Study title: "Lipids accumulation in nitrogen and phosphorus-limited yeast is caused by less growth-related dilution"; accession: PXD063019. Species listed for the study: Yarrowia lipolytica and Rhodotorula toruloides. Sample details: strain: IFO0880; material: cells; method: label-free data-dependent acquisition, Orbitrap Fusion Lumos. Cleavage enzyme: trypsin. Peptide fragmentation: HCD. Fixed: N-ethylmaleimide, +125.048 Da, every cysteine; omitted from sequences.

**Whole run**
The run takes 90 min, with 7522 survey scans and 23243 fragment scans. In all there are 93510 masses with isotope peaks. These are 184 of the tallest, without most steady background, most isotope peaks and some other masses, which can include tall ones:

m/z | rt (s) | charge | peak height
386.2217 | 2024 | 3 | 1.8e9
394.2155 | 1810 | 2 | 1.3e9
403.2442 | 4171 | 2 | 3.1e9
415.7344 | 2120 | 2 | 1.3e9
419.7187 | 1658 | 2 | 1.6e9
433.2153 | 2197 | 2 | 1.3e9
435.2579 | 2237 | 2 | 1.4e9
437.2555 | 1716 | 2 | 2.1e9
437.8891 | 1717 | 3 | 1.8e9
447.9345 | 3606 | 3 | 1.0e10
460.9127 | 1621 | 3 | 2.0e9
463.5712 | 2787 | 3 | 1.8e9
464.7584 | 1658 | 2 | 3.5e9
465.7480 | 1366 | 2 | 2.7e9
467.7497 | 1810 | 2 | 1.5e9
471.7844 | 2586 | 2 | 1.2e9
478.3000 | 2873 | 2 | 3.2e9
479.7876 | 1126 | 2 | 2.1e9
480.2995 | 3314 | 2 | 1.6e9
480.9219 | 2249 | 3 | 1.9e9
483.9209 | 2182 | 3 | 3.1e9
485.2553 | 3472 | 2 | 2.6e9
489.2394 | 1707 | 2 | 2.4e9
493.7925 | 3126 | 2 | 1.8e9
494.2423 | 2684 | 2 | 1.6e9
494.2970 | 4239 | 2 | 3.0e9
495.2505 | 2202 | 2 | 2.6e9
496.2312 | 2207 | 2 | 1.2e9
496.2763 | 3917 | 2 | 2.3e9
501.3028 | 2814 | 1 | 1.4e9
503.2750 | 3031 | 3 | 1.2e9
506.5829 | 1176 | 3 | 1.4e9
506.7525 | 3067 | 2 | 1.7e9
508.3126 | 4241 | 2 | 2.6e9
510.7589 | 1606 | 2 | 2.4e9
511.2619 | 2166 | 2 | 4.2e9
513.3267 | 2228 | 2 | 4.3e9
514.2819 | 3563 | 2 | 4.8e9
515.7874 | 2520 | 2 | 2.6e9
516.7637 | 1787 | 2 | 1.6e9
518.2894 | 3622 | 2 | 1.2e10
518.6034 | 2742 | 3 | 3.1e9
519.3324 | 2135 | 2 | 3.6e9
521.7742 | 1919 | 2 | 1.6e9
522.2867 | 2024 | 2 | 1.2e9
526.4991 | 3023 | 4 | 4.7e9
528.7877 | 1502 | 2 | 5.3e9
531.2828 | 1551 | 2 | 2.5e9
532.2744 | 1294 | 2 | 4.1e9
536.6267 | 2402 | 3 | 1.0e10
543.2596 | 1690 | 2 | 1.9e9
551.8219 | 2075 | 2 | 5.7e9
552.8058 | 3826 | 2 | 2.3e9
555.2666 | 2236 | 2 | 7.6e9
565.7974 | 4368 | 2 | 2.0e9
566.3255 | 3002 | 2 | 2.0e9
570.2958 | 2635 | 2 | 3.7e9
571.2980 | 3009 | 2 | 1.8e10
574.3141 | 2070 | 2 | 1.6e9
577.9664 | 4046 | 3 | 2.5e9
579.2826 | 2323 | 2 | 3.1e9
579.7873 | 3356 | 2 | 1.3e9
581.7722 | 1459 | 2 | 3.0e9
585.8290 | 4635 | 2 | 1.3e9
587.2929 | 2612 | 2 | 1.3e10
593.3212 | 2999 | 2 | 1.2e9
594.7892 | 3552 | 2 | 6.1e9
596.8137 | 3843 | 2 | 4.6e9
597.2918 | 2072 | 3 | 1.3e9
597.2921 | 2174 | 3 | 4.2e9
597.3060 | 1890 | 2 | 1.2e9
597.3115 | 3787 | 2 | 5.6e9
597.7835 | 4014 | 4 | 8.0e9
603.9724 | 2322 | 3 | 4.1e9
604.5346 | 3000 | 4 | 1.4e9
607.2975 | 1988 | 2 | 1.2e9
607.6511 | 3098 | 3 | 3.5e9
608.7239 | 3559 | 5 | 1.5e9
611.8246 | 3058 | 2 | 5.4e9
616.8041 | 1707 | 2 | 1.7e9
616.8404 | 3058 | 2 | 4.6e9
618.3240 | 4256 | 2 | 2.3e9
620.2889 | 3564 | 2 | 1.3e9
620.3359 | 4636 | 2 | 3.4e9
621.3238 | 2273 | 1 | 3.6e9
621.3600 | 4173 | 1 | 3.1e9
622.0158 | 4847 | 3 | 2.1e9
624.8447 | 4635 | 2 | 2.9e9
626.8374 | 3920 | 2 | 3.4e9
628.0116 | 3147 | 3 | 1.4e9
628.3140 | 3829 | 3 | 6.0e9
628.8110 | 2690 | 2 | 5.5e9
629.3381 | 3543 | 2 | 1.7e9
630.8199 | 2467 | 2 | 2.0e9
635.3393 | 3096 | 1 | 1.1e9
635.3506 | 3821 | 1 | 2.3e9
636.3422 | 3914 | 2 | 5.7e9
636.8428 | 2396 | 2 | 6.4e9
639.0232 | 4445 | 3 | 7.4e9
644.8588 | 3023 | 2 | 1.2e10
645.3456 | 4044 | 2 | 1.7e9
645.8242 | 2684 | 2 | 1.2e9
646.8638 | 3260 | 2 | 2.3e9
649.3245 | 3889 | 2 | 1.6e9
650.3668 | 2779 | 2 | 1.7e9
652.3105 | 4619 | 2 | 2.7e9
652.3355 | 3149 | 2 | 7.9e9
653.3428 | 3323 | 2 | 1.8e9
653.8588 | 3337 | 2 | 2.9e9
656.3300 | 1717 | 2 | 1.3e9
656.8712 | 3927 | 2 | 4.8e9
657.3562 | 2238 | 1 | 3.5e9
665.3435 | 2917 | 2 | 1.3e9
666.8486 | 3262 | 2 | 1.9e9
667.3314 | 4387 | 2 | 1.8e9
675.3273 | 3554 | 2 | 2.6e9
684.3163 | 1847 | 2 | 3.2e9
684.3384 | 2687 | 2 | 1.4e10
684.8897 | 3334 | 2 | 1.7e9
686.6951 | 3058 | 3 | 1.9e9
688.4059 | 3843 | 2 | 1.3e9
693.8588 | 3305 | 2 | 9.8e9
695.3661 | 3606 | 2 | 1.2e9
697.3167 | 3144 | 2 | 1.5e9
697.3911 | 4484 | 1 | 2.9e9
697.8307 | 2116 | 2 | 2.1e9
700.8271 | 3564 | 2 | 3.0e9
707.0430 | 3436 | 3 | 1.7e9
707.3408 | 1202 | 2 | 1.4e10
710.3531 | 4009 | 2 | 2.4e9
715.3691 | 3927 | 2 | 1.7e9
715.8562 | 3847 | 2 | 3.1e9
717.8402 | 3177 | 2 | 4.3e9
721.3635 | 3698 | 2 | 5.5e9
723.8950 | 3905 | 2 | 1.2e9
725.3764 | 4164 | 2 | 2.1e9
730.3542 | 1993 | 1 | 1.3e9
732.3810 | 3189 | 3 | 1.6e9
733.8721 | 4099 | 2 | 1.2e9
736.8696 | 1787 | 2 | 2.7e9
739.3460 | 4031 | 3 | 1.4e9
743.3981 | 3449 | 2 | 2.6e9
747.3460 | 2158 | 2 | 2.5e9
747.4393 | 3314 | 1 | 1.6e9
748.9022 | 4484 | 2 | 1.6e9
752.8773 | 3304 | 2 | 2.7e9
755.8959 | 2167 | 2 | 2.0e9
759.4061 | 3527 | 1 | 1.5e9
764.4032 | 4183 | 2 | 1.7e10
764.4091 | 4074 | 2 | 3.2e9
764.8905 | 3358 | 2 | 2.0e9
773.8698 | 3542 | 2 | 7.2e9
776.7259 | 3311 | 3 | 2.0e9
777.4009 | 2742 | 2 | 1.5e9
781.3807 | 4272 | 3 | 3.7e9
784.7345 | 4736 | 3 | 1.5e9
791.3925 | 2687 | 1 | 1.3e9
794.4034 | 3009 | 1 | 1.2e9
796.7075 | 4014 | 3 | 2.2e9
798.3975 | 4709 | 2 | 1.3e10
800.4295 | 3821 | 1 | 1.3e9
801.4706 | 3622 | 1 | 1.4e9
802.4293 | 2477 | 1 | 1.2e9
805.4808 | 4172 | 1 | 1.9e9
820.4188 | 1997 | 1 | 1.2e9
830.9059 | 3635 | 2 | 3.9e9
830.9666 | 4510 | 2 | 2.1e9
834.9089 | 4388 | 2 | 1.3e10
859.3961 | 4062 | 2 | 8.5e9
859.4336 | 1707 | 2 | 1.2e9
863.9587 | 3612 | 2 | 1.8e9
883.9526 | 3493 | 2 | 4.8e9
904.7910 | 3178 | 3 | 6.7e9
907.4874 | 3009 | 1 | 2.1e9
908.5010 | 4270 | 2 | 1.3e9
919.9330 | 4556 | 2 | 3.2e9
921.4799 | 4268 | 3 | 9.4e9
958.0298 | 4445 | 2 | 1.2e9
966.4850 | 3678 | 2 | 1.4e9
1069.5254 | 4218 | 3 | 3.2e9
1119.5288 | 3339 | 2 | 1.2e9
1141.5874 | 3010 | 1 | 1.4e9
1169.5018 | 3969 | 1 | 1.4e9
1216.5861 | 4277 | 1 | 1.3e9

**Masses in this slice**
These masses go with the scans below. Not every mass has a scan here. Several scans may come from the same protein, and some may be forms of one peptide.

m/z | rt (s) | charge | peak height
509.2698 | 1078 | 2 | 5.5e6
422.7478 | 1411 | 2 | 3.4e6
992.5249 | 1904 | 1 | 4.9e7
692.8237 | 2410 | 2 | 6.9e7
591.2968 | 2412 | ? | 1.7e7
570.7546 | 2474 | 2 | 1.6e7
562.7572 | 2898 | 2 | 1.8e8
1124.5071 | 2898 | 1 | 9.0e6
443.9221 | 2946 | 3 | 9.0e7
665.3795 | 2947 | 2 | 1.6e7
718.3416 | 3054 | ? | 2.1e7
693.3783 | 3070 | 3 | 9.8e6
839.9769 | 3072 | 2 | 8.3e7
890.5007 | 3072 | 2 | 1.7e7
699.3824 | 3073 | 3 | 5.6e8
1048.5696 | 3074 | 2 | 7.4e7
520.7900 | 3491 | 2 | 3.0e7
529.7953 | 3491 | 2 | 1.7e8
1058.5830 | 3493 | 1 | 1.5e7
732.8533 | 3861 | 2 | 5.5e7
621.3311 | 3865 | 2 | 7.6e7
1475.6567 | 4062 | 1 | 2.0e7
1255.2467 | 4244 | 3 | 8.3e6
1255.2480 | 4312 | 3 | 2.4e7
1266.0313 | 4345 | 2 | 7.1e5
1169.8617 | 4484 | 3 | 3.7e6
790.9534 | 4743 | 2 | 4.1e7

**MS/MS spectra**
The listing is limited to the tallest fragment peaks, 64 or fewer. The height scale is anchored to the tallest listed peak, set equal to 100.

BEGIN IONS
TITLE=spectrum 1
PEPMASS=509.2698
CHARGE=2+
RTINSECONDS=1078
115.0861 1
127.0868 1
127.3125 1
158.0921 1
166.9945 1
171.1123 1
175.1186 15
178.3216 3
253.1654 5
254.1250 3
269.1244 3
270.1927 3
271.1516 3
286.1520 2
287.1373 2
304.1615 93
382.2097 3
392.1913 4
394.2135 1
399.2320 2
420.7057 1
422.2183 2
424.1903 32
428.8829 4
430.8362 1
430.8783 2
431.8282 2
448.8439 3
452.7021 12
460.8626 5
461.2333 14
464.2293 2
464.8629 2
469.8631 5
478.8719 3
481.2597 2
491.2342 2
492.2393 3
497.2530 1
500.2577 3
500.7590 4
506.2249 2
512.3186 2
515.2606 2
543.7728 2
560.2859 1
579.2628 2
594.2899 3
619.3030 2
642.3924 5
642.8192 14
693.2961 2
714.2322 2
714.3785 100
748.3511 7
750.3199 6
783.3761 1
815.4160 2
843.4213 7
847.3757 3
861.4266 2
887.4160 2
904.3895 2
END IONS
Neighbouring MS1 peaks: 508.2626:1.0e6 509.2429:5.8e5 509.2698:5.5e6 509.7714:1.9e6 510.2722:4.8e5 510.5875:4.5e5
Interpreted peaks:
175.1186 → y1+
304.1615 → y2+
506.2249 → y4+
619.3030 → y5+
748.3511 → y6+
270.1927 → b2+
399.2320 → b3+
512.3186 → b4+
714.3785 → b6+
843.4213 → b7+
422.2183 → b7++
158.0921 → y1-NH3+
286.1520 → y2-H2O+
287.1373 → y2-NH3+
887.4160 → y7-NH3+
253.1654 → b2-NH3+
382.2097 → b3-NH3+
500.2577 → p-H2O++
500.7590 → p-NH3++
Sequences that fit: {"LREISDER": "favoured"}
Protein: Monopolin complex subunit Csm1/Pcs1 C-terminal domain-containing protein (AAT19DRAFT_15743, A0A2T0A4T9), if the peptide is right

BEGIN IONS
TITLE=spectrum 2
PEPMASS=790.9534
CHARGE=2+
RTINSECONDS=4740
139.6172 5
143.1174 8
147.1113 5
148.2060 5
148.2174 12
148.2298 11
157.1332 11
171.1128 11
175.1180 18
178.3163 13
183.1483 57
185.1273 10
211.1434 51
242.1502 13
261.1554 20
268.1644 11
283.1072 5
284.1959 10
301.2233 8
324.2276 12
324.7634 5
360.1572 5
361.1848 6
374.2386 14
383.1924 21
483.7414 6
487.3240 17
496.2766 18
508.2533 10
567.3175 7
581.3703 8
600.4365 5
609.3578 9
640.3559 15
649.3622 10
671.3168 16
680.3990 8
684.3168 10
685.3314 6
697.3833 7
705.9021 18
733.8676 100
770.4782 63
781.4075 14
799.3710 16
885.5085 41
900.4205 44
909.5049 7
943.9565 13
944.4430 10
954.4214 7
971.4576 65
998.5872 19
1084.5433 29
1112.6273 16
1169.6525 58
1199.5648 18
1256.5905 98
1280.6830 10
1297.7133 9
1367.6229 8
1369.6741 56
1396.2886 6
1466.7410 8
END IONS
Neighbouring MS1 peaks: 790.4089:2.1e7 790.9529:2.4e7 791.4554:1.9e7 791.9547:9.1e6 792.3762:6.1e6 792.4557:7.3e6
Interpreted peaks:
147.1113 → y1+
261.1554 → y3+
374.2386 → y4+
487.3240 → y5+
770.4782 → y8+
885.5085 → y9+
998.5872 → y10+
1112.6273 → y11+
1169.6525 → y12+
1297.7133 → y13+
649.3622 → y13++
705.9021 → y14++
171.1128 → b2+
284.1959 → b3+
1280.6830 → y13-NH3+
640.3559 → y13-H2O++
697.3833 → y14-NH3++
143.1174 → a2+
Sequences that fit: {"VALQGNLDPSVLLGGK": "secure"}
Protein: Uroporphyrinogen decarboxylase (FGENESH: predicted gene_5.377, A0A0K3CIC7)
Probably mixed in: LPIGDLATQYFADR, 2+, precursor 790.41. Ions: y1+ 175.1180, b2+ 211.1434, b3+ 324.2276, y3+ 361.1848, b5+ 496.2766, y4+ 508.2533, b6+ 609.3578, y5+ 671.3168, b7+ 680.3990, y6+ 799.3710, y7+ 900.4205, b9+ 909.5049, y8+ 971.4576, y9+ 1084.5433, y10+ 1199.5648, y11+ 1256.5905, y12+ 1369.6741

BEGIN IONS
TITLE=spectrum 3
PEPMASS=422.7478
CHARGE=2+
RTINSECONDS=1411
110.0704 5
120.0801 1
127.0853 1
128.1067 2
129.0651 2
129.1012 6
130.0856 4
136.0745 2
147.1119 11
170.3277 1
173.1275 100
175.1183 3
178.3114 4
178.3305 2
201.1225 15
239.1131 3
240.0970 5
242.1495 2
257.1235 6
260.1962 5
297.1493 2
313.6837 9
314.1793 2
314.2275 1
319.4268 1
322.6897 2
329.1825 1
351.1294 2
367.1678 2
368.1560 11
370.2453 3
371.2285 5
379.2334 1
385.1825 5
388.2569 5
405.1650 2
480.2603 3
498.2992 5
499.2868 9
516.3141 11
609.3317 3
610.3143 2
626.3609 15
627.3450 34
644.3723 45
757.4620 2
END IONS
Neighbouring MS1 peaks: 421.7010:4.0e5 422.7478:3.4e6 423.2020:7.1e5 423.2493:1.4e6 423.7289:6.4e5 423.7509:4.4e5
Interpreted peaks:
147.1119 → y1+
260.1962 → y2+
388.2569 → y3+
516.3141 → y4+
644.3723 → y5+
322.6897 → y5++
757.4620 → y6+
379.2334 → y6++
201.1225 → b2+
329.1825 → b3+
129.1012 → y1-H2O+
130.0856 → y1-NH3+
370.2453 → y3-H2O+
371.2285 → y3-NH3+
499.2868 → y4-NH3+
627.3450 → y5-NH3+
314.1793 → y5-NH3++
173.1275 → a2+
242.1495 → LQ internal
257.1235 → QQ internal
385.1825 → QQQ internal
Sequences that fit: {"SLQQQLK": "secure"}
Protein: Monopolin complex subunit Csm1/Pcs1 C-terminal domain-containing protein (AAT19DRAFT_15743, A0A2T0A4T9)

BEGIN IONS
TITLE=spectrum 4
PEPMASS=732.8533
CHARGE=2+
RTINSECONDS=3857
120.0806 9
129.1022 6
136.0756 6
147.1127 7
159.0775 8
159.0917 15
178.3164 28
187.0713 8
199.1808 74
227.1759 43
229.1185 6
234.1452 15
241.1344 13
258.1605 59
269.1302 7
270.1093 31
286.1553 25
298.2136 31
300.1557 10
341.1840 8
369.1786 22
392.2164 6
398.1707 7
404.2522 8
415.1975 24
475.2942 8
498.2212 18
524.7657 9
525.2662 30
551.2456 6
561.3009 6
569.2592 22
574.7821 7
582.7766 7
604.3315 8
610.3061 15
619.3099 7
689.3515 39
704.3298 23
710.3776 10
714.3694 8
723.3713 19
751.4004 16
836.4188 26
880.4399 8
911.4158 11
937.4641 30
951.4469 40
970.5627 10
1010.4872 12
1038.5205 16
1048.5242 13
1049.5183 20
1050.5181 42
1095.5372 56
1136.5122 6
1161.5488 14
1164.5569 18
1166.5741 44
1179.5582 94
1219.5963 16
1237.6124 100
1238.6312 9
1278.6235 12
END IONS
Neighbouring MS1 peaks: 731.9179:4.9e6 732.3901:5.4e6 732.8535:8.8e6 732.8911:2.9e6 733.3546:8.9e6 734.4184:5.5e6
Interpreted peaks:
147.1127 → y1+
234.1452 → y2+
392.2164 → y4+
689.3515 → y7+
836.4188 → y8+
951.4469 → y9+
1050.5181 → y10+
1179.5582 → y11+
1278.6235 → y12+
286.1553 → b2+
415.1975 → b3+
129.1022 → y1-H2O+
1161.5488 → y11-H2O+
258.1605 → a2+
120.0806 → immonium F
159.0917 → immonium W
Sequences that fit: {"WVEVDFPEATGSK": "secure"}
Protein: Leucine carboxyl methyltransferase 1 (AAT19DRAFT_14800, A0A2T0A8V0)

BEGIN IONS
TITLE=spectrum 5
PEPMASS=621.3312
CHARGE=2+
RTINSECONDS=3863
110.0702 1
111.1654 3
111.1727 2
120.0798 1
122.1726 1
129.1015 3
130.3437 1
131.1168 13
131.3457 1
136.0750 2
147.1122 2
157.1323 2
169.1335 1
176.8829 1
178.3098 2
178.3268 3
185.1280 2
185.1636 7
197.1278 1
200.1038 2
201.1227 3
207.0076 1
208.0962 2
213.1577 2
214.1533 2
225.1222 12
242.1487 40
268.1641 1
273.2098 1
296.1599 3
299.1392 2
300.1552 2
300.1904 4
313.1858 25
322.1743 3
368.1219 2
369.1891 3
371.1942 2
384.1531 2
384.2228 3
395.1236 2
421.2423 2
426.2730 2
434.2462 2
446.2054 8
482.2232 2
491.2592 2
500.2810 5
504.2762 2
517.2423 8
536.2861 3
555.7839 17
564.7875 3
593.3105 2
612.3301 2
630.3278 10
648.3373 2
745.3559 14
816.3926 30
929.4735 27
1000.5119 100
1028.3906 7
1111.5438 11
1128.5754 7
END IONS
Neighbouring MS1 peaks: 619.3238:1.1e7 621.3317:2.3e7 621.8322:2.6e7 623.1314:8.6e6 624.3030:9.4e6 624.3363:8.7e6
Interpreted peaks:
147.1122 → y1+
446.2054 → y3+
517.2423 → y4+
630.3278 → y5+
745.3559 → y6+
816.3926 → y7+
929.4735 → y8+
1000.5119 → y9+
1128.5754 → y10+
564.7875 → y10++
242.1487 → b2+
313.1858 → b3+
426.2730 → b4+
612.3301 → b6+
129.1015 → y1-H2O+
201.1227 → y2-NH3+
1111.5438 → y10-NH3+
555.7839 → y10-H2O++
225.1222 → b2-NH3+
296.1599 → b3-NH3+
214.1533 → a2+
157.1323 → AL-CO internal
185.1280 → AL internal
200.1038 → QA internal
300.1552 → LAD internal
371.1942 → ALAD internal
384.2228 → QALA internal
Sequences that fit: {"IQALADLACAK": "secure"}
Protein: Putative cystathionine gamma-synthase (FGENESH: predicted gene_16.105, A0A0K3CQE2)

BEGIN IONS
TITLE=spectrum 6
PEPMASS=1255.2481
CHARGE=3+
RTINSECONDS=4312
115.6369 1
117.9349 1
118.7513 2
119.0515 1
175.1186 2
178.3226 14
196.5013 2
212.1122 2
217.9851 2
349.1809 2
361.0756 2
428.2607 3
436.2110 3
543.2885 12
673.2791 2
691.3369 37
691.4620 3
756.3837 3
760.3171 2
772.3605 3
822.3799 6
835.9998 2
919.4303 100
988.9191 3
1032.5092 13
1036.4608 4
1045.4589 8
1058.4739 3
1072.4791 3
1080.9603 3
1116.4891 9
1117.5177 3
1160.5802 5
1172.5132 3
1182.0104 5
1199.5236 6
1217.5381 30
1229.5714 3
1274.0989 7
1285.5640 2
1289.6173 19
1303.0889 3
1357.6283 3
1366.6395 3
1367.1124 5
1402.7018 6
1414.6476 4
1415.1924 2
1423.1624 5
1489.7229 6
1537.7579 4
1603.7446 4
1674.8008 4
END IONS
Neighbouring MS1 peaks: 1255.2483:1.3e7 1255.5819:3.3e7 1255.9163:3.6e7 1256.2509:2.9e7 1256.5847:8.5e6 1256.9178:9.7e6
Interpreted peaks:
175.1186 → y1+
349.1809 → y3+
436.2110 → y4+
691.3369 → y7+
822.3799 → y8+
919.4303 → y9+
1032.5092 → y10+
1160.5802 → y11+
1289.6173 → y12+
1402.7018 → y13+
1489.7229 → y14+
1603.7446 → y15+
1674.8008 → y16+
1274.0989 → y25++
428.2607 → b4+
543.2885 → b5+
772.3605 → b8+
1045.4589 → b11+
1116.4891 → b12+
1217.5381 → b13+
988.9191 → b21++
1366.6395 → b28++
1423.1624 → b29++
1199.5236 → b13-H2O+
1036.4608 → b22-H2O++
1072.4791 → b23-NH3++
1172.5132 → b25-H2O++
1229.5714 → b26-NH3++
1357.6283 → b28-H2O++
1414.6476 → b29-NH3++
Sequences that fit: {"VRATN(+0.98)GGDSGEATPSSSEANSLANSIEQLPMPSASSSR": "secure"}
Protein: Putative cystathionine gamma-synthase (FGENESH: predicted gene_16.105, A0A0K3CQE2)

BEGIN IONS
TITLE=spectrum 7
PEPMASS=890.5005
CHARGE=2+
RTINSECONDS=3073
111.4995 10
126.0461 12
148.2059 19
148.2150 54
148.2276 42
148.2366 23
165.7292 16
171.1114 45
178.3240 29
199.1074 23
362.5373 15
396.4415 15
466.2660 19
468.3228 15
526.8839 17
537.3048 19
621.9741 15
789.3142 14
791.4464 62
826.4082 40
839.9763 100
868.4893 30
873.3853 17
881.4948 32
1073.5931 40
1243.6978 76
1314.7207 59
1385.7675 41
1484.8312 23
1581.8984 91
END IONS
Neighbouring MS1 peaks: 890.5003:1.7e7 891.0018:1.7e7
Interpreted peaks:
1073.5931 → y10+
1243.6978 → y12+
1314.7207 → y13+
1385.7675 → y14+
1484.8312 → y15+
1581.8984 → y16+
791.4464 → y16++
839.9763 → y17++
199.1074 → b2+
466.2660 → b5+
537.3048 → b6+
171.1114 → a2+
881.4948 → p-H2O++
Sequences that fit: {"TPPVAAGIEVARPTVSSK": "probable"}
Protein: Putative cystathionine gamma-synthase (FGENESH: predicted gene_16.105, A0A0K3CQE2)

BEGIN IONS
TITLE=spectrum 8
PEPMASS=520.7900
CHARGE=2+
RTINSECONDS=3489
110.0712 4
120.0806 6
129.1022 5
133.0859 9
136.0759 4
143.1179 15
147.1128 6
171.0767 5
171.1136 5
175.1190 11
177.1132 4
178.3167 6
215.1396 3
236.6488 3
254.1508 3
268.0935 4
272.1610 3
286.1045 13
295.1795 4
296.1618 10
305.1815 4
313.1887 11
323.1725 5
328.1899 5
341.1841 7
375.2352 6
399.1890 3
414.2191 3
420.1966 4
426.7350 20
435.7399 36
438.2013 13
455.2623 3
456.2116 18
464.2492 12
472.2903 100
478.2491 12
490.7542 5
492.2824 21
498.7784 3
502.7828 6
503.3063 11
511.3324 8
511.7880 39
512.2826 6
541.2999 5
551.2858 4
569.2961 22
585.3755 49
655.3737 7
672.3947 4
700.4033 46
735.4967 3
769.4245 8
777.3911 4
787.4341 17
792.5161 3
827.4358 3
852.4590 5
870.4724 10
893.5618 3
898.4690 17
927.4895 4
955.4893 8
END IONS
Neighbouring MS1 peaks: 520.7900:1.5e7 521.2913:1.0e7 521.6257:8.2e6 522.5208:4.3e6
Interpreted peaks:
175.1190 → y1+
375.2352 → y3+
472.2903 → y4+
585.3755 → y5+
700.4033 → y6+
787.4341 → y7+
870.4724 → y8+
435.7399 → y8++
492.2824 → y9++
171.1136 → b2+
254.1508 → b3+
341.1841 → b4+
456.2116 → b5+
569.2961 → b6+
455.2623 → y4-NH3+
769.4245 → y7-H2O+
852.4590 → y8-H2O+
426.7350 → y8-H2O++
323.1725 → b4-H2O+
438.2013 → b5-H2O+
551.2858 → b6-H2O+
143.1179 → a2+
313.1887 → a4+
541.2999 → a6+
511.7880 → p-H2O++
512.2826 → p-NH3++
171.0767 → T(-18.01)S internal
268.0935 → T(-18.01)SD-H2O internal
286.1045 → T(-18.01)SD internal
399.1890 → LT(-18.01)SD internal
Sequences that fit: {"GLT(-18.01)SDLPSLR": "favoured", "GLTS(-18.01)DLPSLR": "outside chance"}
The peaks do not settle the modification site.
Protein: Putative cystathionine gamma-synthase (FGENESH: predicted gene_16.105, A0A0K3CQE2)

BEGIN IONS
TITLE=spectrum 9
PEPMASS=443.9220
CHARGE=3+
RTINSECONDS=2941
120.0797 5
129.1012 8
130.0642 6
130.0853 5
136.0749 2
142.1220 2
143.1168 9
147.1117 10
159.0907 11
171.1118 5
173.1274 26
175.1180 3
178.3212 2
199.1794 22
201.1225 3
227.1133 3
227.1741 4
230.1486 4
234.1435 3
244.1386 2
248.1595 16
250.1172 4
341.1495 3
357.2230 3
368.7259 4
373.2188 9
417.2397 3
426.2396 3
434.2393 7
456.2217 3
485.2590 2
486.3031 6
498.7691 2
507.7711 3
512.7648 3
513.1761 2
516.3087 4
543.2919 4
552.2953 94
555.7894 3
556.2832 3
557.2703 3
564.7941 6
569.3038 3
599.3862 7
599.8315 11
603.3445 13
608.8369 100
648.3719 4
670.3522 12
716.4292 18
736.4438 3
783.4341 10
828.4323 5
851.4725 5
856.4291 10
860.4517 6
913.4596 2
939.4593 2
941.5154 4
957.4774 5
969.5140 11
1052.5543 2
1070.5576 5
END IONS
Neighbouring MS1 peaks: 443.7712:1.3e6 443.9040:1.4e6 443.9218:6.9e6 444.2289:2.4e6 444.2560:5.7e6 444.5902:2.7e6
Interpreted peaks:
147.1117 → y1+
248.1595 → y2+
434.2393 → y3+
648.3719 → y5+
860.4517 → y7+
552.2953 → y9++
608.8369 → y10++
227.1741 → b2+
783.4341 → b7+
129.1012 → y1-H2O+
130.0853 → y1-NH3+
230.1486 → y2-H2O+
543.2919 → y9-H2O++
599.8315 → y10-H2O++
199.1794 → a2+
173.1274 → LS-CO internal
201.1225 → LS internal
244.1386 → SR internal
357.2230 → LSR internal
456.2217 → SRPD internal
159.0907 → immonium W
Sequences that fit: {"ILSRPDTLWTK": "secure"}
Protein: Acyl-CoA N-acyltransferase (FGENESH: predicted gene_7.71, A0A0K3CH26)

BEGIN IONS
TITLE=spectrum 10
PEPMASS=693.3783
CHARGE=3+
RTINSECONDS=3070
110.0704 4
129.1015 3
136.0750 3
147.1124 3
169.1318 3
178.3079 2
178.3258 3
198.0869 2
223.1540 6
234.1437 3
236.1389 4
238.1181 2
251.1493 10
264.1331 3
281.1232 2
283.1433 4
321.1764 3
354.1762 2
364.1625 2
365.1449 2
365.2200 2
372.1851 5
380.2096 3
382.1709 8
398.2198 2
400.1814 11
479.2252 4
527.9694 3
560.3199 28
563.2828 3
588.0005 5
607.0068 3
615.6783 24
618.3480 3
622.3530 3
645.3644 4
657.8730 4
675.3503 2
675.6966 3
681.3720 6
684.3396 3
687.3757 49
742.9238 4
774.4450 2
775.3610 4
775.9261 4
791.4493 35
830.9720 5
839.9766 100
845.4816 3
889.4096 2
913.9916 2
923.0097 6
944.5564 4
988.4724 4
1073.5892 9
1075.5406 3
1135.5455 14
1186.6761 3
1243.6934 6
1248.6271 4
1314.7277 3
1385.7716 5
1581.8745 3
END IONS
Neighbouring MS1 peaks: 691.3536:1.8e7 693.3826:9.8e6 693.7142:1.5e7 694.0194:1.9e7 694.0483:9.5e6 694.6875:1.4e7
Against scan 7, the neutral mass is about 298.13 Da heavier. The peaks in common include that scan's y10+, y12+, y13+, y14+, y16++ and y17++.
Interpreted peaks:
147.1124 → y1+
234.1437 → y2+
321.1764 → y3+
618.3480 → y6+
774.4450 → y7+
845.4816 → y8+
944.5564 → y9+
1073.5892 → y10+
1186.6761 → y11+
1243.6934 → y12+
622.3530 → y12++
1314.7277 → y13+
657.8730 → y13++
1385.7716 → y14+
742.9238 → y15++
791.4493 → y16++
839.9766 → y17++
645.3644 → y20+++
400.1814 → b5+
129.1015 → y1-H2O+
830.9720 → y17-H2O++
198.0869 → b3-H2O+
281.1232 → b4-H2O+
382.1709 → b5-H2O+
479.2252 → b6-H2O+
675.3503 → b8-H2O+
913.9916 → b20-H2O++
372.1851 → a5+
687.3757 → p-H2O+++
365.2200 → PPVA internal
Sequences that fit: {"GSAT(-18.01)TPPVAAGIEVARPTVSSK": "uncertain", "GS(-18.01)ATTPPVAAGIEVARPTVSSK": "outside chance"}
The peaks do not settle the modification site.
Protein: Putative cystathionine gamma-synthase (FGENESH: predicted gene_16.105, A0A0K3CQE2)

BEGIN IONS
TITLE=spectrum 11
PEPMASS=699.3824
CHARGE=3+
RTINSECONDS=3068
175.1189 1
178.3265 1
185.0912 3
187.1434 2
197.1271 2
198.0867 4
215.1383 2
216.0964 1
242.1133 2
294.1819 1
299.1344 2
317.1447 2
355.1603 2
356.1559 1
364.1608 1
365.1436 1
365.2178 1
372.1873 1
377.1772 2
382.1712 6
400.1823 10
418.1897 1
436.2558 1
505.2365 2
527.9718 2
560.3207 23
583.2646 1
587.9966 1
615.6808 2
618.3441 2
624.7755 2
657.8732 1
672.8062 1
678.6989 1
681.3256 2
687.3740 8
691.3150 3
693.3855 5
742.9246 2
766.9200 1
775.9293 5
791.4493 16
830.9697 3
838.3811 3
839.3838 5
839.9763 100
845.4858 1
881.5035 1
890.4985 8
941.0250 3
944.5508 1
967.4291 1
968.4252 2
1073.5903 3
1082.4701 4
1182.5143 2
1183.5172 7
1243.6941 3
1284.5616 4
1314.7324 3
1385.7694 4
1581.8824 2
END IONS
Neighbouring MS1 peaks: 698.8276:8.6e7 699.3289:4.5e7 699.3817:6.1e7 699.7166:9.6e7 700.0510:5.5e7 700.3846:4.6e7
Against scan 7, this peptide measures about 316.14 Da heavier. The two peak together, so the shorter may have broken off the longer in the ion source. Shared peaks include that scan's y10+, y12+, y13+, y14+, y16+, y16++ and y17++.
Interpreted peaks:
618.3441 → y6+
845.4858 → y8+
944.5508 → y9+
1073.5903 → y10+
1243.6941 → y12+
1314.7324 → y13+
657.8732 → y13++
1385.7694 → y14+
693.3855 → y14++
742.9246 → y15++
1581.8824 → y16+
791.4493 → y16++
839.9763 → y17++
890.4985 → y18++
941.0250 → y19++
216.0964 → b3+
317.1447 → b4+
418.1897 → b5+
830.9697 → y17-H2O++
881.5035 → y18-H2O++
198.0867 → b3-H2O+
299.1344 → b4-H2O+
400.1823 → b5-H2O+
197.1271 → PV internal
294.1819 → PPV internal
365.2178 → PPVA internal
436.2558 → PPVAA internal
Sequences that fit: {"GSATTPPVAAGIEVARPTVSSK": "secure"}
Protein: Putative cystathionine gamma-synthase (FGENESH: predicted gene_16.105, A0A0K3CQE2)
Probably mixed in: ITTNEFWQSDR, 2+, precursor 698.83. Ions: y1+ 175.1189, b2+ 215.1383, y3+ 377.1772, y4+ 505.2365, y5+ 691.3150, y6+ 838.3811, y7+ 967.4291, y9+ 1182.5143

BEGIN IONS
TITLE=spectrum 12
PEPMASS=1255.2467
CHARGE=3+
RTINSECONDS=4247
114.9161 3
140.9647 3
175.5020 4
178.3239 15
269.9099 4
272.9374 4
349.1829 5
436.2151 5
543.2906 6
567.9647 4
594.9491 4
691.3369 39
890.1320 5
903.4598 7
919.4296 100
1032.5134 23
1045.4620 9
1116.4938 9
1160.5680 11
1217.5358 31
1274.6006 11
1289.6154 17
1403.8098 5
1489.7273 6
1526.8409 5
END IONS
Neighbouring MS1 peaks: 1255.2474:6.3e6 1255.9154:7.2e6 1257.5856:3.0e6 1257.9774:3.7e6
The same precursor as scan 6. Recurring here: that scan's y3+, y4+, y7+, y9+, y10+, y11+, y12+ and y14+.
Interpreted peaks:
349.1829 → y3+
436.2151 → y4+
691.3369 → y7+
919.4296 → y9+
1032.5134 → y10+
1160.5680 → y11+
1289.6154 → y12+
1489.7273 → y14+
543.2906 → b5+
1045.4620 → b11+
1116.4938 → b12+
1217.5358 → b13+
Sequences that fit: {"VRATN(+0.98)GGDSGEATPSSSEANSLANSIEQLPMPSASSSR": "favoured"}
Protein: Putative cystathionine gamma-synthase (FGENESH: predicted gene_16.105, A0A0K3CQE2), if the peptide is right

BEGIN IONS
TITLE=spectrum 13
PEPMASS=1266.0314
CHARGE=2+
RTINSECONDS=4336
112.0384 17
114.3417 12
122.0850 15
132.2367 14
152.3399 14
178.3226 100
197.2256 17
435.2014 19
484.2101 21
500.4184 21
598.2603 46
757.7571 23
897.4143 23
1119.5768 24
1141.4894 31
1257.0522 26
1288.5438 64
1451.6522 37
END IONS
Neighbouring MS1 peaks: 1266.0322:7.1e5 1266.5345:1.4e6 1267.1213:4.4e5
Interpreted peaks:
435.2014 → y3+
598.2603 → y4+
897.4143 → y7+
1141.4894 → y9+
1288.5438 → y10+
484.2101 → b5-NH3+
Sequences that fit: {"TAQEATYEDAYFDEDAIYMER": "probable"}
Protein: Putative cystathionine gamma-synthase (FGENESH: predicted gene_16.105, A0A0K3CQE2)

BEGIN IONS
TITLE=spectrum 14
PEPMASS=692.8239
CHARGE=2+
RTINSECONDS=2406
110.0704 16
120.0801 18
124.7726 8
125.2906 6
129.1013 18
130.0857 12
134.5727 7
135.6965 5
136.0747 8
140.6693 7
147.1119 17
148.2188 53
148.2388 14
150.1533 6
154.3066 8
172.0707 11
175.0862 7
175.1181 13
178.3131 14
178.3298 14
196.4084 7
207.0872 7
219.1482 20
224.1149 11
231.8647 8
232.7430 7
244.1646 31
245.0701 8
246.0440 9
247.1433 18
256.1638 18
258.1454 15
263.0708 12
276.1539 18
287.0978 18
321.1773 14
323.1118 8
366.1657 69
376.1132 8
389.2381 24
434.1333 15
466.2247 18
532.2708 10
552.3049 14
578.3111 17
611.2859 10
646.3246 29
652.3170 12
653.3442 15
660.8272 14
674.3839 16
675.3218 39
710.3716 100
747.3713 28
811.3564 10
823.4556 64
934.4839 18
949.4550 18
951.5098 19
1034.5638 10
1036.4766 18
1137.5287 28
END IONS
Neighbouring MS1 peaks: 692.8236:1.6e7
Interpreted peaks:
147.1119 → y1+
276.1539 → y2+
389.2381 → y3+
552.3049 → y4+
653.3442 → y5+
710.3716 → y6+
823.4556 → y7+
951.5098 → y8+
172.0707 → b2+
287.0978 → b3+
434.1333 → b4+
129.1013 → y1-H2O+
130.0857 → y1-NH3+
258.1454 → y2-H2O+
934.4839 → y8-NH3+
660.8272 → p-CH4SO++
136.0747 → immonium Y
Sequences that fit: {"GNDM(+15.99)QIGTYIEK": "secure"}
Protein: NADH-ubiquinone oxidoreductase 78 kDa subunit, mitochondrial (FGENESH: predicted gene_3.235, A0A0K3CAL9)

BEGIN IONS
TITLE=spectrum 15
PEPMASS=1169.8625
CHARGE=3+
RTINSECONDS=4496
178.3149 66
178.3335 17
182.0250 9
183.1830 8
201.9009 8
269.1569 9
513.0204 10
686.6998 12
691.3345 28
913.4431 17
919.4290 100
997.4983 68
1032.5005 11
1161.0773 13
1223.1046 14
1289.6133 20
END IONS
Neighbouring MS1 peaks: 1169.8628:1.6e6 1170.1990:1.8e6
Compared with scan 6, the neutral mass is about 256.16 Da lighter. The peaks in common include that scan's y7+, y9+, y10+ and y12+.
Interpreted peaks:
691.3345 → y7+
919.4290 → y9+
1032.5005 → y10+
1289.6133 → y12+
Sequences that fit: {"ATNGGDSGEATPSSSEANSLANSIEQLPMPSASSSR": "uncertain"}
Protein: Putative cystathionine gamma-synthase (FGENESH: predicted gene_16.105, A0A0K3CQE2), if the peptide is right

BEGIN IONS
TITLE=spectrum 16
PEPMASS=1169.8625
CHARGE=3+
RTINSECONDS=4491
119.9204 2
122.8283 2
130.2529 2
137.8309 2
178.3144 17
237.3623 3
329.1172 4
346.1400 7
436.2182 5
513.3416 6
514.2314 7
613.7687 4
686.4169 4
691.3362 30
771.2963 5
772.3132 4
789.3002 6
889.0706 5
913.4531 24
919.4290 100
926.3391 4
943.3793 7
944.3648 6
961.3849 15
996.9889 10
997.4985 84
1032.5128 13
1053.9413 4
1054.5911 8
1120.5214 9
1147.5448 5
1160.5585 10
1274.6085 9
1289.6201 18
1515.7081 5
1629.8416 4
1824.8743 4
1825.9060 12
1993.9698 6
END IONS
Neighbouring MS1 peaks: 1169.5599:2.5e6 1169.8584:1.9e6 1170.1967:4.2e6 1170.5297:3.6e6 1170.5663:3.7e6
Against scan 6, this peptide measures about 256.16 Da lighter. Shared peaks include that scan's y4+, y7+, y9+, y10+ and y12+. Shifted by that mass: scan 6's b11+ to 789.3002 (b9+ here), b13+ to 961.3849 (b11+ here).
Interpreted peaks:
436.2182 → y4+
691.3362 → y7+
919.4290 → y9+
1032.5128 → y10+
1289.6201 → y12+
789.3002 → b9+
961.3849 → b11+
771.2963 → b9-H2O+
943.3793 → b11-H2O+
944.3648 → b11-NH3+
Sequences that fit: {"ATNGGDSGEATPSSSEANSLANSIEQLPMPSASSSR": "uncertain"}
Protein: Putative cystathionine gamma-synthase (FGENESH: predicted gene_16.105, A0A0K3CQE2), if the peptide is right

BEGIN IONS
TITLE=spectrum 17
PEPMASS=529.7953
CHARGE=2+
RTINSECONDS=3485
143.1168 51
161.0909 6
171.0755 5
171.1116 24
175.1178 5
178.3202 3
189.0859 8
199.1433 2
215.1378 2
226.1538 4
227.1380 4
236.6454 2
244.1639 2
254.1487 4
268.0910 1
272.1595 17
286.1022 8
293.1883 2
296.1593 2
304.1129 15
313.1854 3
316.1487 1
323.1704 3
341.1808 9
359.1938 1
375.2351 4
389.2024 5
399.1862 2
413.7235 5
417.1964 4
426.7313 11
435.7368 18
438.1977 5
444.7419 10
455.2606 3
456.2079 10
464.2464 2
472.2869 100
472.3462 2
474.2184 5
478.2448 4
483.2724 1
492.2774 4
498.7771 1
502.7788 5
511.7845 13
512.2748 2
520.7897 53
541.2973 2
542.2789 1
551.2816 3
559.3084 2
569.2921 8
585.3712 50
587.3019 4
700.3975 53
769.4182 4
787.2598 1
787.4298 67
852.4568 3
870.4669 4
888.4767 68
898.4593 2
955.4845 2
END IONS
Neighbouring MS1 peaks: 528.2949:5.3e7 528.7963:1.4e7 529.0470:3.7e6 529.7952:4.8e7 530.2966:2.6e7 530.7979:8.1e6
Interpreted peaks:
175.1178 → y1+
375.2351 → y3+
472.2869 → y4+
585.3712 → y5+
293.1883 → y5++
700.3975 → y6+
787.4298 → y7+
888.4767 → y8+
444.7419 → y8++
171.1116 → b2+
272.1595 → b3+
359.1938 → b4+
474.2184 → b5+
587.3019 → b6+
455.2606 → y4-NH3+
769.4182 → y7-H2O+
870.4669 → y8-H2O+
435.7368 → y8-H2O++
492.2774 → y9-H2O++
254.1487 → b3-H2O+
341.1808 → b4-H2O+
456.2079 → b5-H2O+
569.2921 → b6-H2O+
143.1168 → a2+
244.1639 → a3+
559.3084 → a6+
520.7897 → p-H2O++
161.0909 → TS-CO internal
171.0755 → TS-H2O internal
189.0859 → TS internal
215.1378 → LT internal
286.1022 → TSD-H2O internal
304.1129 → TSD internal
316.1487 → SDL internal
417.1964 → LTSD internal
Sequences that fit: {"GLTSDLPSLR": "secure"}
Protein: Putative cystathionine gamma-synthase (FGENESH: predicted gene_16.105, A0A0K3CQE2)

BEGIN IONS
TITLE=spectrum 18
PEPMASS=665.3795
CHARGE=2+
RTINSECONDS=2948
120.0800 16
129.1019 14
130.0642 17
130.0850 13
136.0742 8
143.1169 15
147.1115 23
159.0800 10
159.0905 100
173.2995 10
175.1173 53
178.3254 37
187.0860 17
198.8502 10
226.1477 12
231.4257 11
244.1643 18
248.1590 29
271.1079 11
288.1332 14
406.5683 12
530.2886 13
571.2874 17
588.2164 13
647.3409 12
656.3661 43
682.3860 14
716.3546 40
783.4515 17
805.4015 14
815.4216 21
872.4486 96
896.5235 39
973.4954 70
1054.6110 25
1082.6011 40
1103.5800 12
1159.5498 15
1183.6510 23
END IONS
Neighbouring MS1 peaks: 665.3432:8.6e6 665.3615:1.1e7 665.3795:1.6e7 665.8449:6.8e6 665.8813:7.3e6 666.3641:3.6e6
Same neutral mass as scan 9, in a different charge state and at about the same time. Shared peaks include scan 9's b7+, y1+ and y2+.
Interpreted peaks:
147.1115 → y1+
248.1590 → y2+
1103.5800 → y9+
682.3860 → b6+
783.4515 → b7+
896.5235 → b8+
1082.6011 → b9+
1183.6510 → b10+
129.1019 → y1-H2O+
130.0850 → y1-NH3+
530.2886 → y4-NH3+
656.3661 → p-H2O++
159.0905 → immonium W
Sequences that fit: {"ILSRPDTLWTK": "secure"}
Protein: Acyl-CoA N-acyltransferase (FGENESH: predicted gene_7.71, A0A0K3CH26)
Probably mixed in: GIWTGVDAAQSPK, 2+, precursor 665.34. Ions: y2+ 244.1643, y7+ 716.3546, y8+ 815.4216, y9+ 872.4486, y10+ 973.4954

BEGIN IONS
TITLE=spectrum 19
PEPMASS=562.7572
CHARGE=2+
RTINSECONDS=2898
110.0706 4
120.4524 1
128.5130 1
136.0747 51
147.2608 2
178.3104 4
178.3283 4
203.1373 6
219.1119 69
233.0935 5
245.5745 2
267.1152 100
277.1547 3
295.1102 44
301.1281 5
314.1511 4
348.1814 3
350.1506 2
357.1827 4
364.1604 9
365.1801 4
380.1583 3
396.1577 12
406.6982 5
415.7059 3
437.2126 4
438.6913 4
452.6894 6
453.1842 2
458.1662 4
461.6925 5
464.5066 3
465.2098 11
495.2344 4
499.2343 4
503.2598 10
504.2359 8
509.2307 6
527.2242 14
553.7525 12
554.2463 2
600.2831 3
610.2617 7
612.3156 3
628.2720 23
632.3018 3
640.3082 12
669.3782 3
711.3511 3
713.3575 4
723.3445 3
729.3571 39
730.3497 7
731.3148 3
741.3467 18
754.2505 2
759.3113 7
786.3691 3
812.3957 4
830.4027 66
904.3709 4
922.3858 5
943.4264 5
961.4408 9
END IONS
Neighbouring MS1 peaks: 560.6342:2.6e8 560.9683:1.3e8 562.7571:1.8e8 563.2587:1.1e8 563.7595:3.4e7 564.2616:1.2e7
Interpreted peaks:
203.1373 → y2+
503.2598 → y4+
632.3018 → y5+
729.3571 → y6+
365.1801 → y6++
830.4027 → y7+
415.7059 → y7++
961.4408 → y8+
295.1102 → b2+
396.1577 → b3+
759.3113 → b6+
380.1583 → b6++
461.6925 → b7++
711.3511 → y6-H2O+
812.3957 → y7-H2O+
406.6982 → y7-H2O++
943.4264 → y8-H2O+
904.3709 → b7-H2O+
452.6894 → b7-H2O++
509.2307 → b8-H2O++
267.1152 → a2+
731.3148 → a6+
553.7525 → p-H2O++
554.2463 → p-NH3++
233.0935 → MT internal
277.1547 → YL internal
301.1281 → HY internal
364.1604 → PEH internal
465.2098 → TPEH internal
527.2242 → PEHY internal
640.3082 → PEHYL internal
110.0706 → immonium H
136.0747 → immonium Y
Sequences that fit: {"YMTPEHYLA": "secure"}
Protein: Putative cystathionine gamma-synthase (FGENESH: predicted gene_16.105, A0A0K3CQE2)

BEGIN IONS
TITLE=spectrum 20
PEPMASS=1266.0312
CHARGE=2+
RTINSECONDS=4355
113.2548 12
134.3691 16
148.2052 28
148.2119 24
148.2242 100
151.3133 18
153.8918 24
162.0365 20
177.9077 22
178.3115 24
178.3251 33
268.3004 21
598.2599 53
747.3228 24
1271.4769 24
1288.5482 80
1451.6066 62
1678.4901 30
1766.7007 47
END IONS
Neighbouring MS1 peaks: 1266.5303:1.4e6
Interpreted peaks:
598.2599 → y4+
1288.5482 → y10+
1451.6066 → y11+
1766.7007 → y14+
747.3228 → b7-H2O+
Sequences that fit: {"TAQEATYEDAYFDEDAIYMER": "uncertain"}
Protein: Putative cystathionine gamma-synthase (FGENESH: predicted gene_16.105, A0A0K3CQE2), if the peptide is right

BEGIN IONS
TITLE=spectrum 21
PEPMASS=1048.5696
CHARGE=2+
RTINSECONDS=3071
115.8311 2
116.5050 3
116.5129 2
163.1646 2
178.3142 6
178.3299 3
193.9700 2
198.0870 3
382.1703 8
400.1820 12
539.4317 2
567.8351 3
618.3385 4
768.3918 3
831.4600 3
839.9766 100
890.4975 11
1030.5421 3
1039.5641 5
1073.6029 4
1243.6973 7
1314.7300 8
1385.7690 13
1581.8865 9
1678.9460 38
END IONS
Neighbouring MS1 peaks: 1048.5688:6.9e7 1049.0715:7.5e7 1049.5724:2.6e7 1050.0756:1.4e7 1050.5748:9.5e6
The same neutral mass as scan 11, at another charge and at about the same time. Recurring here: that scan's y6+, y10+, y12+, y13+, y14+, y16+, y17++ and y18++.
Interpreted peaks:
618.3385 → y6+
1073.6029 → y10+
1243.6973 → y12+
1314.7300 → y13+
1385.7690 → y14+
1581.8865 → y16+
1678.9460 → y17+
839.9766 → y17++
890.4975 → y18++
831.4600 → y17-NH3++
198.0870 → b3-H2O+
400.1820 → b5-H2O+
1039.5641 → p-H2O++
Sequences that fit: {"GSATTPPVAAGIEVARPTVSSK": "probable"}
Protein: Putative cystathionine gamma-synthase (FGENESH: predicted gene_16.105, A0A0K3CQE2)

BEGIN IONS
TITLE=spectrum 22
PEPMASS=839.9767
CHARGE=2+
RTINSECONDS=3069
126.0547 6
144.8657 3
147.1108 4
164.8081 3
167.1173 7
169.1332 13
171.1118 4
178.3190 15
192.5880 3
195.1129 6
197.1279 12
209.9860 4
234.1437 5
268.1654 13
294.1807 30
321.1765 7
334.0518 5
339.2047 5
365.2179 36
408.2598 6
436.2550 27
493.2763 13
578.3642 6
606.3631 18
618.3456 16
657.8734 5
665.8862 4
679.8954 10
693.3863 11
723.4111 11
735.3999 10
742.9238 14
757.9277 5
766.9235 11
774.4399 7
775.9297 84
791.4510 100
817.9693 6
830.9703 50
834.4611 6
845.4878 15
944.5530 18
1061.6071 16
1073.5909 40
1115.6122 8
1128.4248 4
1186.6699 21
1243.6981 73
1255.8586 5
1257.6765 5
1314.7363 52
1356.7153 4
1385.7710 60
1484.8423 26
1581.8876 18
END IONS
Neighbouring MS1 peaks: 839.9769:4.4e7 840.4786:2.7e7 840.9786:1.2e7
Relative to scan 7, this peptide measures about 101.05 Da lighter. The two peak together, so the shorter may have broken off the longer in the ion source. Recurring here: scan 7's y10+, y12+, y13+, y14+, y15+, y16+ and y16++. Shifted by that mass: scan 7's b5+ to 365.2179 (b4+ here), b6+ to 436.2550 (b5+ here).
Interpreted peaks:
147.1108 → y1+
234.1437 → y2+
321.1765 → y3+
618.3456 → y6+
774.4399 → y7+
845.4878 → y8+
944.5530 → y9+
1073.5909 → y10+
1186.6699 → y11+
1243.6981 → y12+
1314.7363 → y13+
657.8734 → y13++
1385.7710 → y14+
693.3863 → y14++
1484.8423 → y15+
742.9238 → y15++
1581.8876 → y16+
791.4510 → y16++
195.1129 → b2+
294.1807 → b3+
365.2179 → b4+
436.2550 → b5+
493.2763 → b6+
606.3631 → b7+
735.3999 → b8+
834.4611 → b9+
1061.6071 → b11+
679.8954 → b14++
723.4111 → b15++
766.9235 → b16++
757.9277 → b16-H2O++
167.1173 → a2+
408.2598 → a5+
578.3642 → a7+
830.9703 → p-H2O++
169.1332 → PV-CO internal
171.1118 → VA internal
197.1279 → PV internal
268.1654 → PVA internal
339.2047 → PVAA internal
Sequences that fit: {"PPVAAGIEVARPTVSSK": "secure"}
Protein: Putative cystathionine gamma-synthase (FGENESH: predicted gene_16.105, A0A0K3CQE2)

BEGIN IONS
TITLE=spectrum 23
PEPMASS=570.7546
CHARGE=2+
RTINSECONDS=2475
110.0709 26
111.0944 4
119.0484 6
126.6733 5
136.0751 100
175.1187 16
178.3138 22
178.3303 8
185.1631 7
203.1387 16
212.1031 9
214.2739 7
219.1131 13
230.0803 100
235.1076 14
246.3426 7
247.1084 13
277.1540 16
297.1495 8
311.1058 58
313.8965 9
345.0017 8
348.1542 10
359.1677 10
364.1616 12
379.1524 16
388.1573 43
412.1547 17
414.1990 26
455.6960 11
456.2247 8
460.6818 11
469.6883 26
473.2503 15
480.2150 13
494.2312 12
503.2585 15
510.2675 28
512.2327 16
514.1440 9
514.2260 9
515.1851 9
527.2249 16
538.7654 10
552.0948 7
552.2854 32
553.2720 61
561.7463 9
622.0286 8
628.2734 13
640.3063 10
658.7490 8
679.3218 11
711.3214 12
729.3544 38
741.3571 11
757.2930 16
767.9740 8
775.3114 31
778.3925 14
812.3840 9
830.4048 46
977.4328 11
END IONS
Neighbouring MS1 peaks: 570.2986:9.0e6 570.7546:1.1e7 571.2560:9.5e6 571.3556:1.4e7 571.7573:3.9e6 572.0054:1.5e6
Against scan 19, this peptide measures about 15.99 Da heavier. Shared peaks include that scan's y2+, y4+, y6+ and y7+. Shifted by that mass, divided by the ion's charge: that scan's b2+ to 311.1058, b3+ to 412.1547, b6+ to 775.3114, b6++ to 388.1573, b7++ to 469.6883.
Interpreted peaks:
203.1387 → y2+
503.2585 → y4+
729.3544 → y6+
830.4048 → y7+
977.4328 → y8+
311.1058 → b2+
412.1547 → b3+
775.3114 → b6+
388.1573 → b6++
469.6883 → b7++
812.3840 → y7-H2O+
480.2150 → y8-H2O++
247.1084 → b2-CH4SO+
348.1542 → b3-CH4SO+
757.2930 → b6-H2O+
379.1524 → b6-H2O++
460.6818 → b7-H2O++
561.7463 → p-H2O++
277.1540 → YL internal
364.1616 → PEH internal
527.2249 → PEHY internal
640.3063 → PEHYL internal
110.0709 → immonium H
136.0751 → immonium Y
Sequences that fit: {"YM(+15.99)TPEHYLA": "secure"}
Protein: Putative cystathionine gamma-synthase (FGENESH: predicted gene_16.105, A0A0K3CQE2)

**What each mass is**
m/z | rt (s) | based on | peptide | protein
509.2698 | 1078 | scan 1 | LREISDER (uncertain) | Monopolin complex subunit Csm1/Pcs1 C-terminal domain-containing protein (A0A2T0A4T9), if the peptide is right
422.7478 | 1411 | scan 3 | SLQQQLK | Monopolin complex subunit Csm1/Pcs1 C-terminal domain-containing protein (A0A2T0A4T9)
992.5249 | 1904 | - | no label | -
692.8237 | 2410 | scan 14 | GNDM(+15.99)QIGTYIEK | NADH-ubiquinone oxidoreductase 78 kDa subunit, mitochondrial (A0A0K3CAL9)
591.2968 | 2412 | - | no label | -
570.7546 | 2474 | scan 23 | YM(+15.99)TPEHYLA | Putative cystathionine gamma-synthase (A0A0K3CQE2)
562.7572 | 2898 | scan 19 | YMTPEHYLA | Putative cystathionine gamma-synthase (A0A0K3CQE2)
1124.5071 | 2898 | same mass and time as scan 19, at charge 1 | YMTPEHYLA | Putative cystathionine gamma-synthase (A0A0K3CQE2)
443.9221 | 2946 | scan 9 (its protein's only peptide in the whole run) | ILSRPDTLWTK | Acyl-CoA N-acyltransferase (A0A0K3CH26) (rests on one peptide)
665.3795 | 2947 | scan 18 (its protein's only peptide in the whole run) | ILSRPDTLWTK | Acyl-CoA N-acyltransferase (A0A0K3CH26) (rests on one peptide)
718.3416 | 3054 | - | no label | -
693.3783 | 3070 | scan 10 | GSAT(-18.01)TPPVAAGIEVARPTVSSK (site uncertain) | Putative cystathionine gamma-synthase (A0A0K3CQE2)
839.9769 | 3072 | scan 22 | PPVAAGIEVARPTVSSK | Putative cystathionine gamma-synthase (A0A0K3CQE2)
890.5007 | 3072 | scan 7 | TPPVAAGIEVARPTVSSK | Putative cystathionine gamma-synthase (A0A0K3CQE2)
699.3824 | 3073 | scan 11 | GSATTPPVAAGIEVARPTVSSK | Putative cystathionine gamma-synthase (A0A0K3CQE2)
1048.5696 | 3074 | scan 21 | GSATTPPVAAGIEVARPTVSSK | Putative cystathionine gamma-synthase (A0A0K3CQE2)
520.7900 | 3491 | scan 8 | GLT(-18.01)SDLPSLR (site uncertain) | Putative cystathionine gamma-synthase (A0A0K3CQE2)
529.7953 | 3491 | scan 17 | GLTSDLPSLR | Putative cystathionine gamma-synthase (A0A0K3CQE2)
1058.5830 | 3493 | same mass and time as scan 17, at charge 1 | GLTSDLPSLR | Putative cystathionine gamma-synthase (A0A0K3CQE2)
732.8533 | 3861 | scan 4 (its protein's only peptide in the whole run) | WVEVDFPEATGSK | Leucine carboxyl methyltransferase 1 (A0A2T0A8V0) (rests on one peptide)
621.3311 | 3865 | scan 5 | IQALADLACAK | Putative cystathionine gamma-synthase (A0A0K3CQE2)
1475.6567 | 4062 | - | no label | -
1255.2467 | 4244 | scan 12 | VRATN(+0.98)GGDSGEATPSSSEANSLANSIEQLPMPSASSSR (uncertain) | Putative cystathionine gamma-synthase (A0A0K3CQE2), if the peptide is right
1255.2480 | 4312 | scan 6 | VRATN(+0.98)GGDSGEATPSSSEANSLANSIEQLPMPSASSSR | Putative cystathionine gamma-synthase (A0A0K3CQE2)
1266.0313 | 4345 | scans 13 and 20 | TAQEATYEDAYFDEDAIYMER | Putative cystathionine gamma-synthase (A0A0K3CQE2)
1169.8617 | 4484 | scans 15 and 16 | ATNGGDSGEATPSSSEANSLANSIEQLPMPSASSSR (uncertain) | Putative cystathionine gamma-synthase (A0A0K3CQE2), if the peptide is right
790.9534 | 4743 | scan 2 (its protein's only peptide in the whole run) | VALQGNLDPSVLLGGK | Uroporphyrinogen decarboxylase (A0A0K3CIC7) (rests on one peptide)

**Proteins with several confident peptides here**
- Scans 5, 6, 7, 8, 10, 11, 13, 17, 19, 21, 22 and 23: 8 peptides of Putative cystathionine gamma-synthase (FGENESH: predicted gene_16.105, A0A0K3CQE2). These scans cover residues 64-74, 237-258, 266-303, 462-471, 567-587 and 651-659 of its 774 residues. Scans 12, 15, 16 and 20 may belong here too.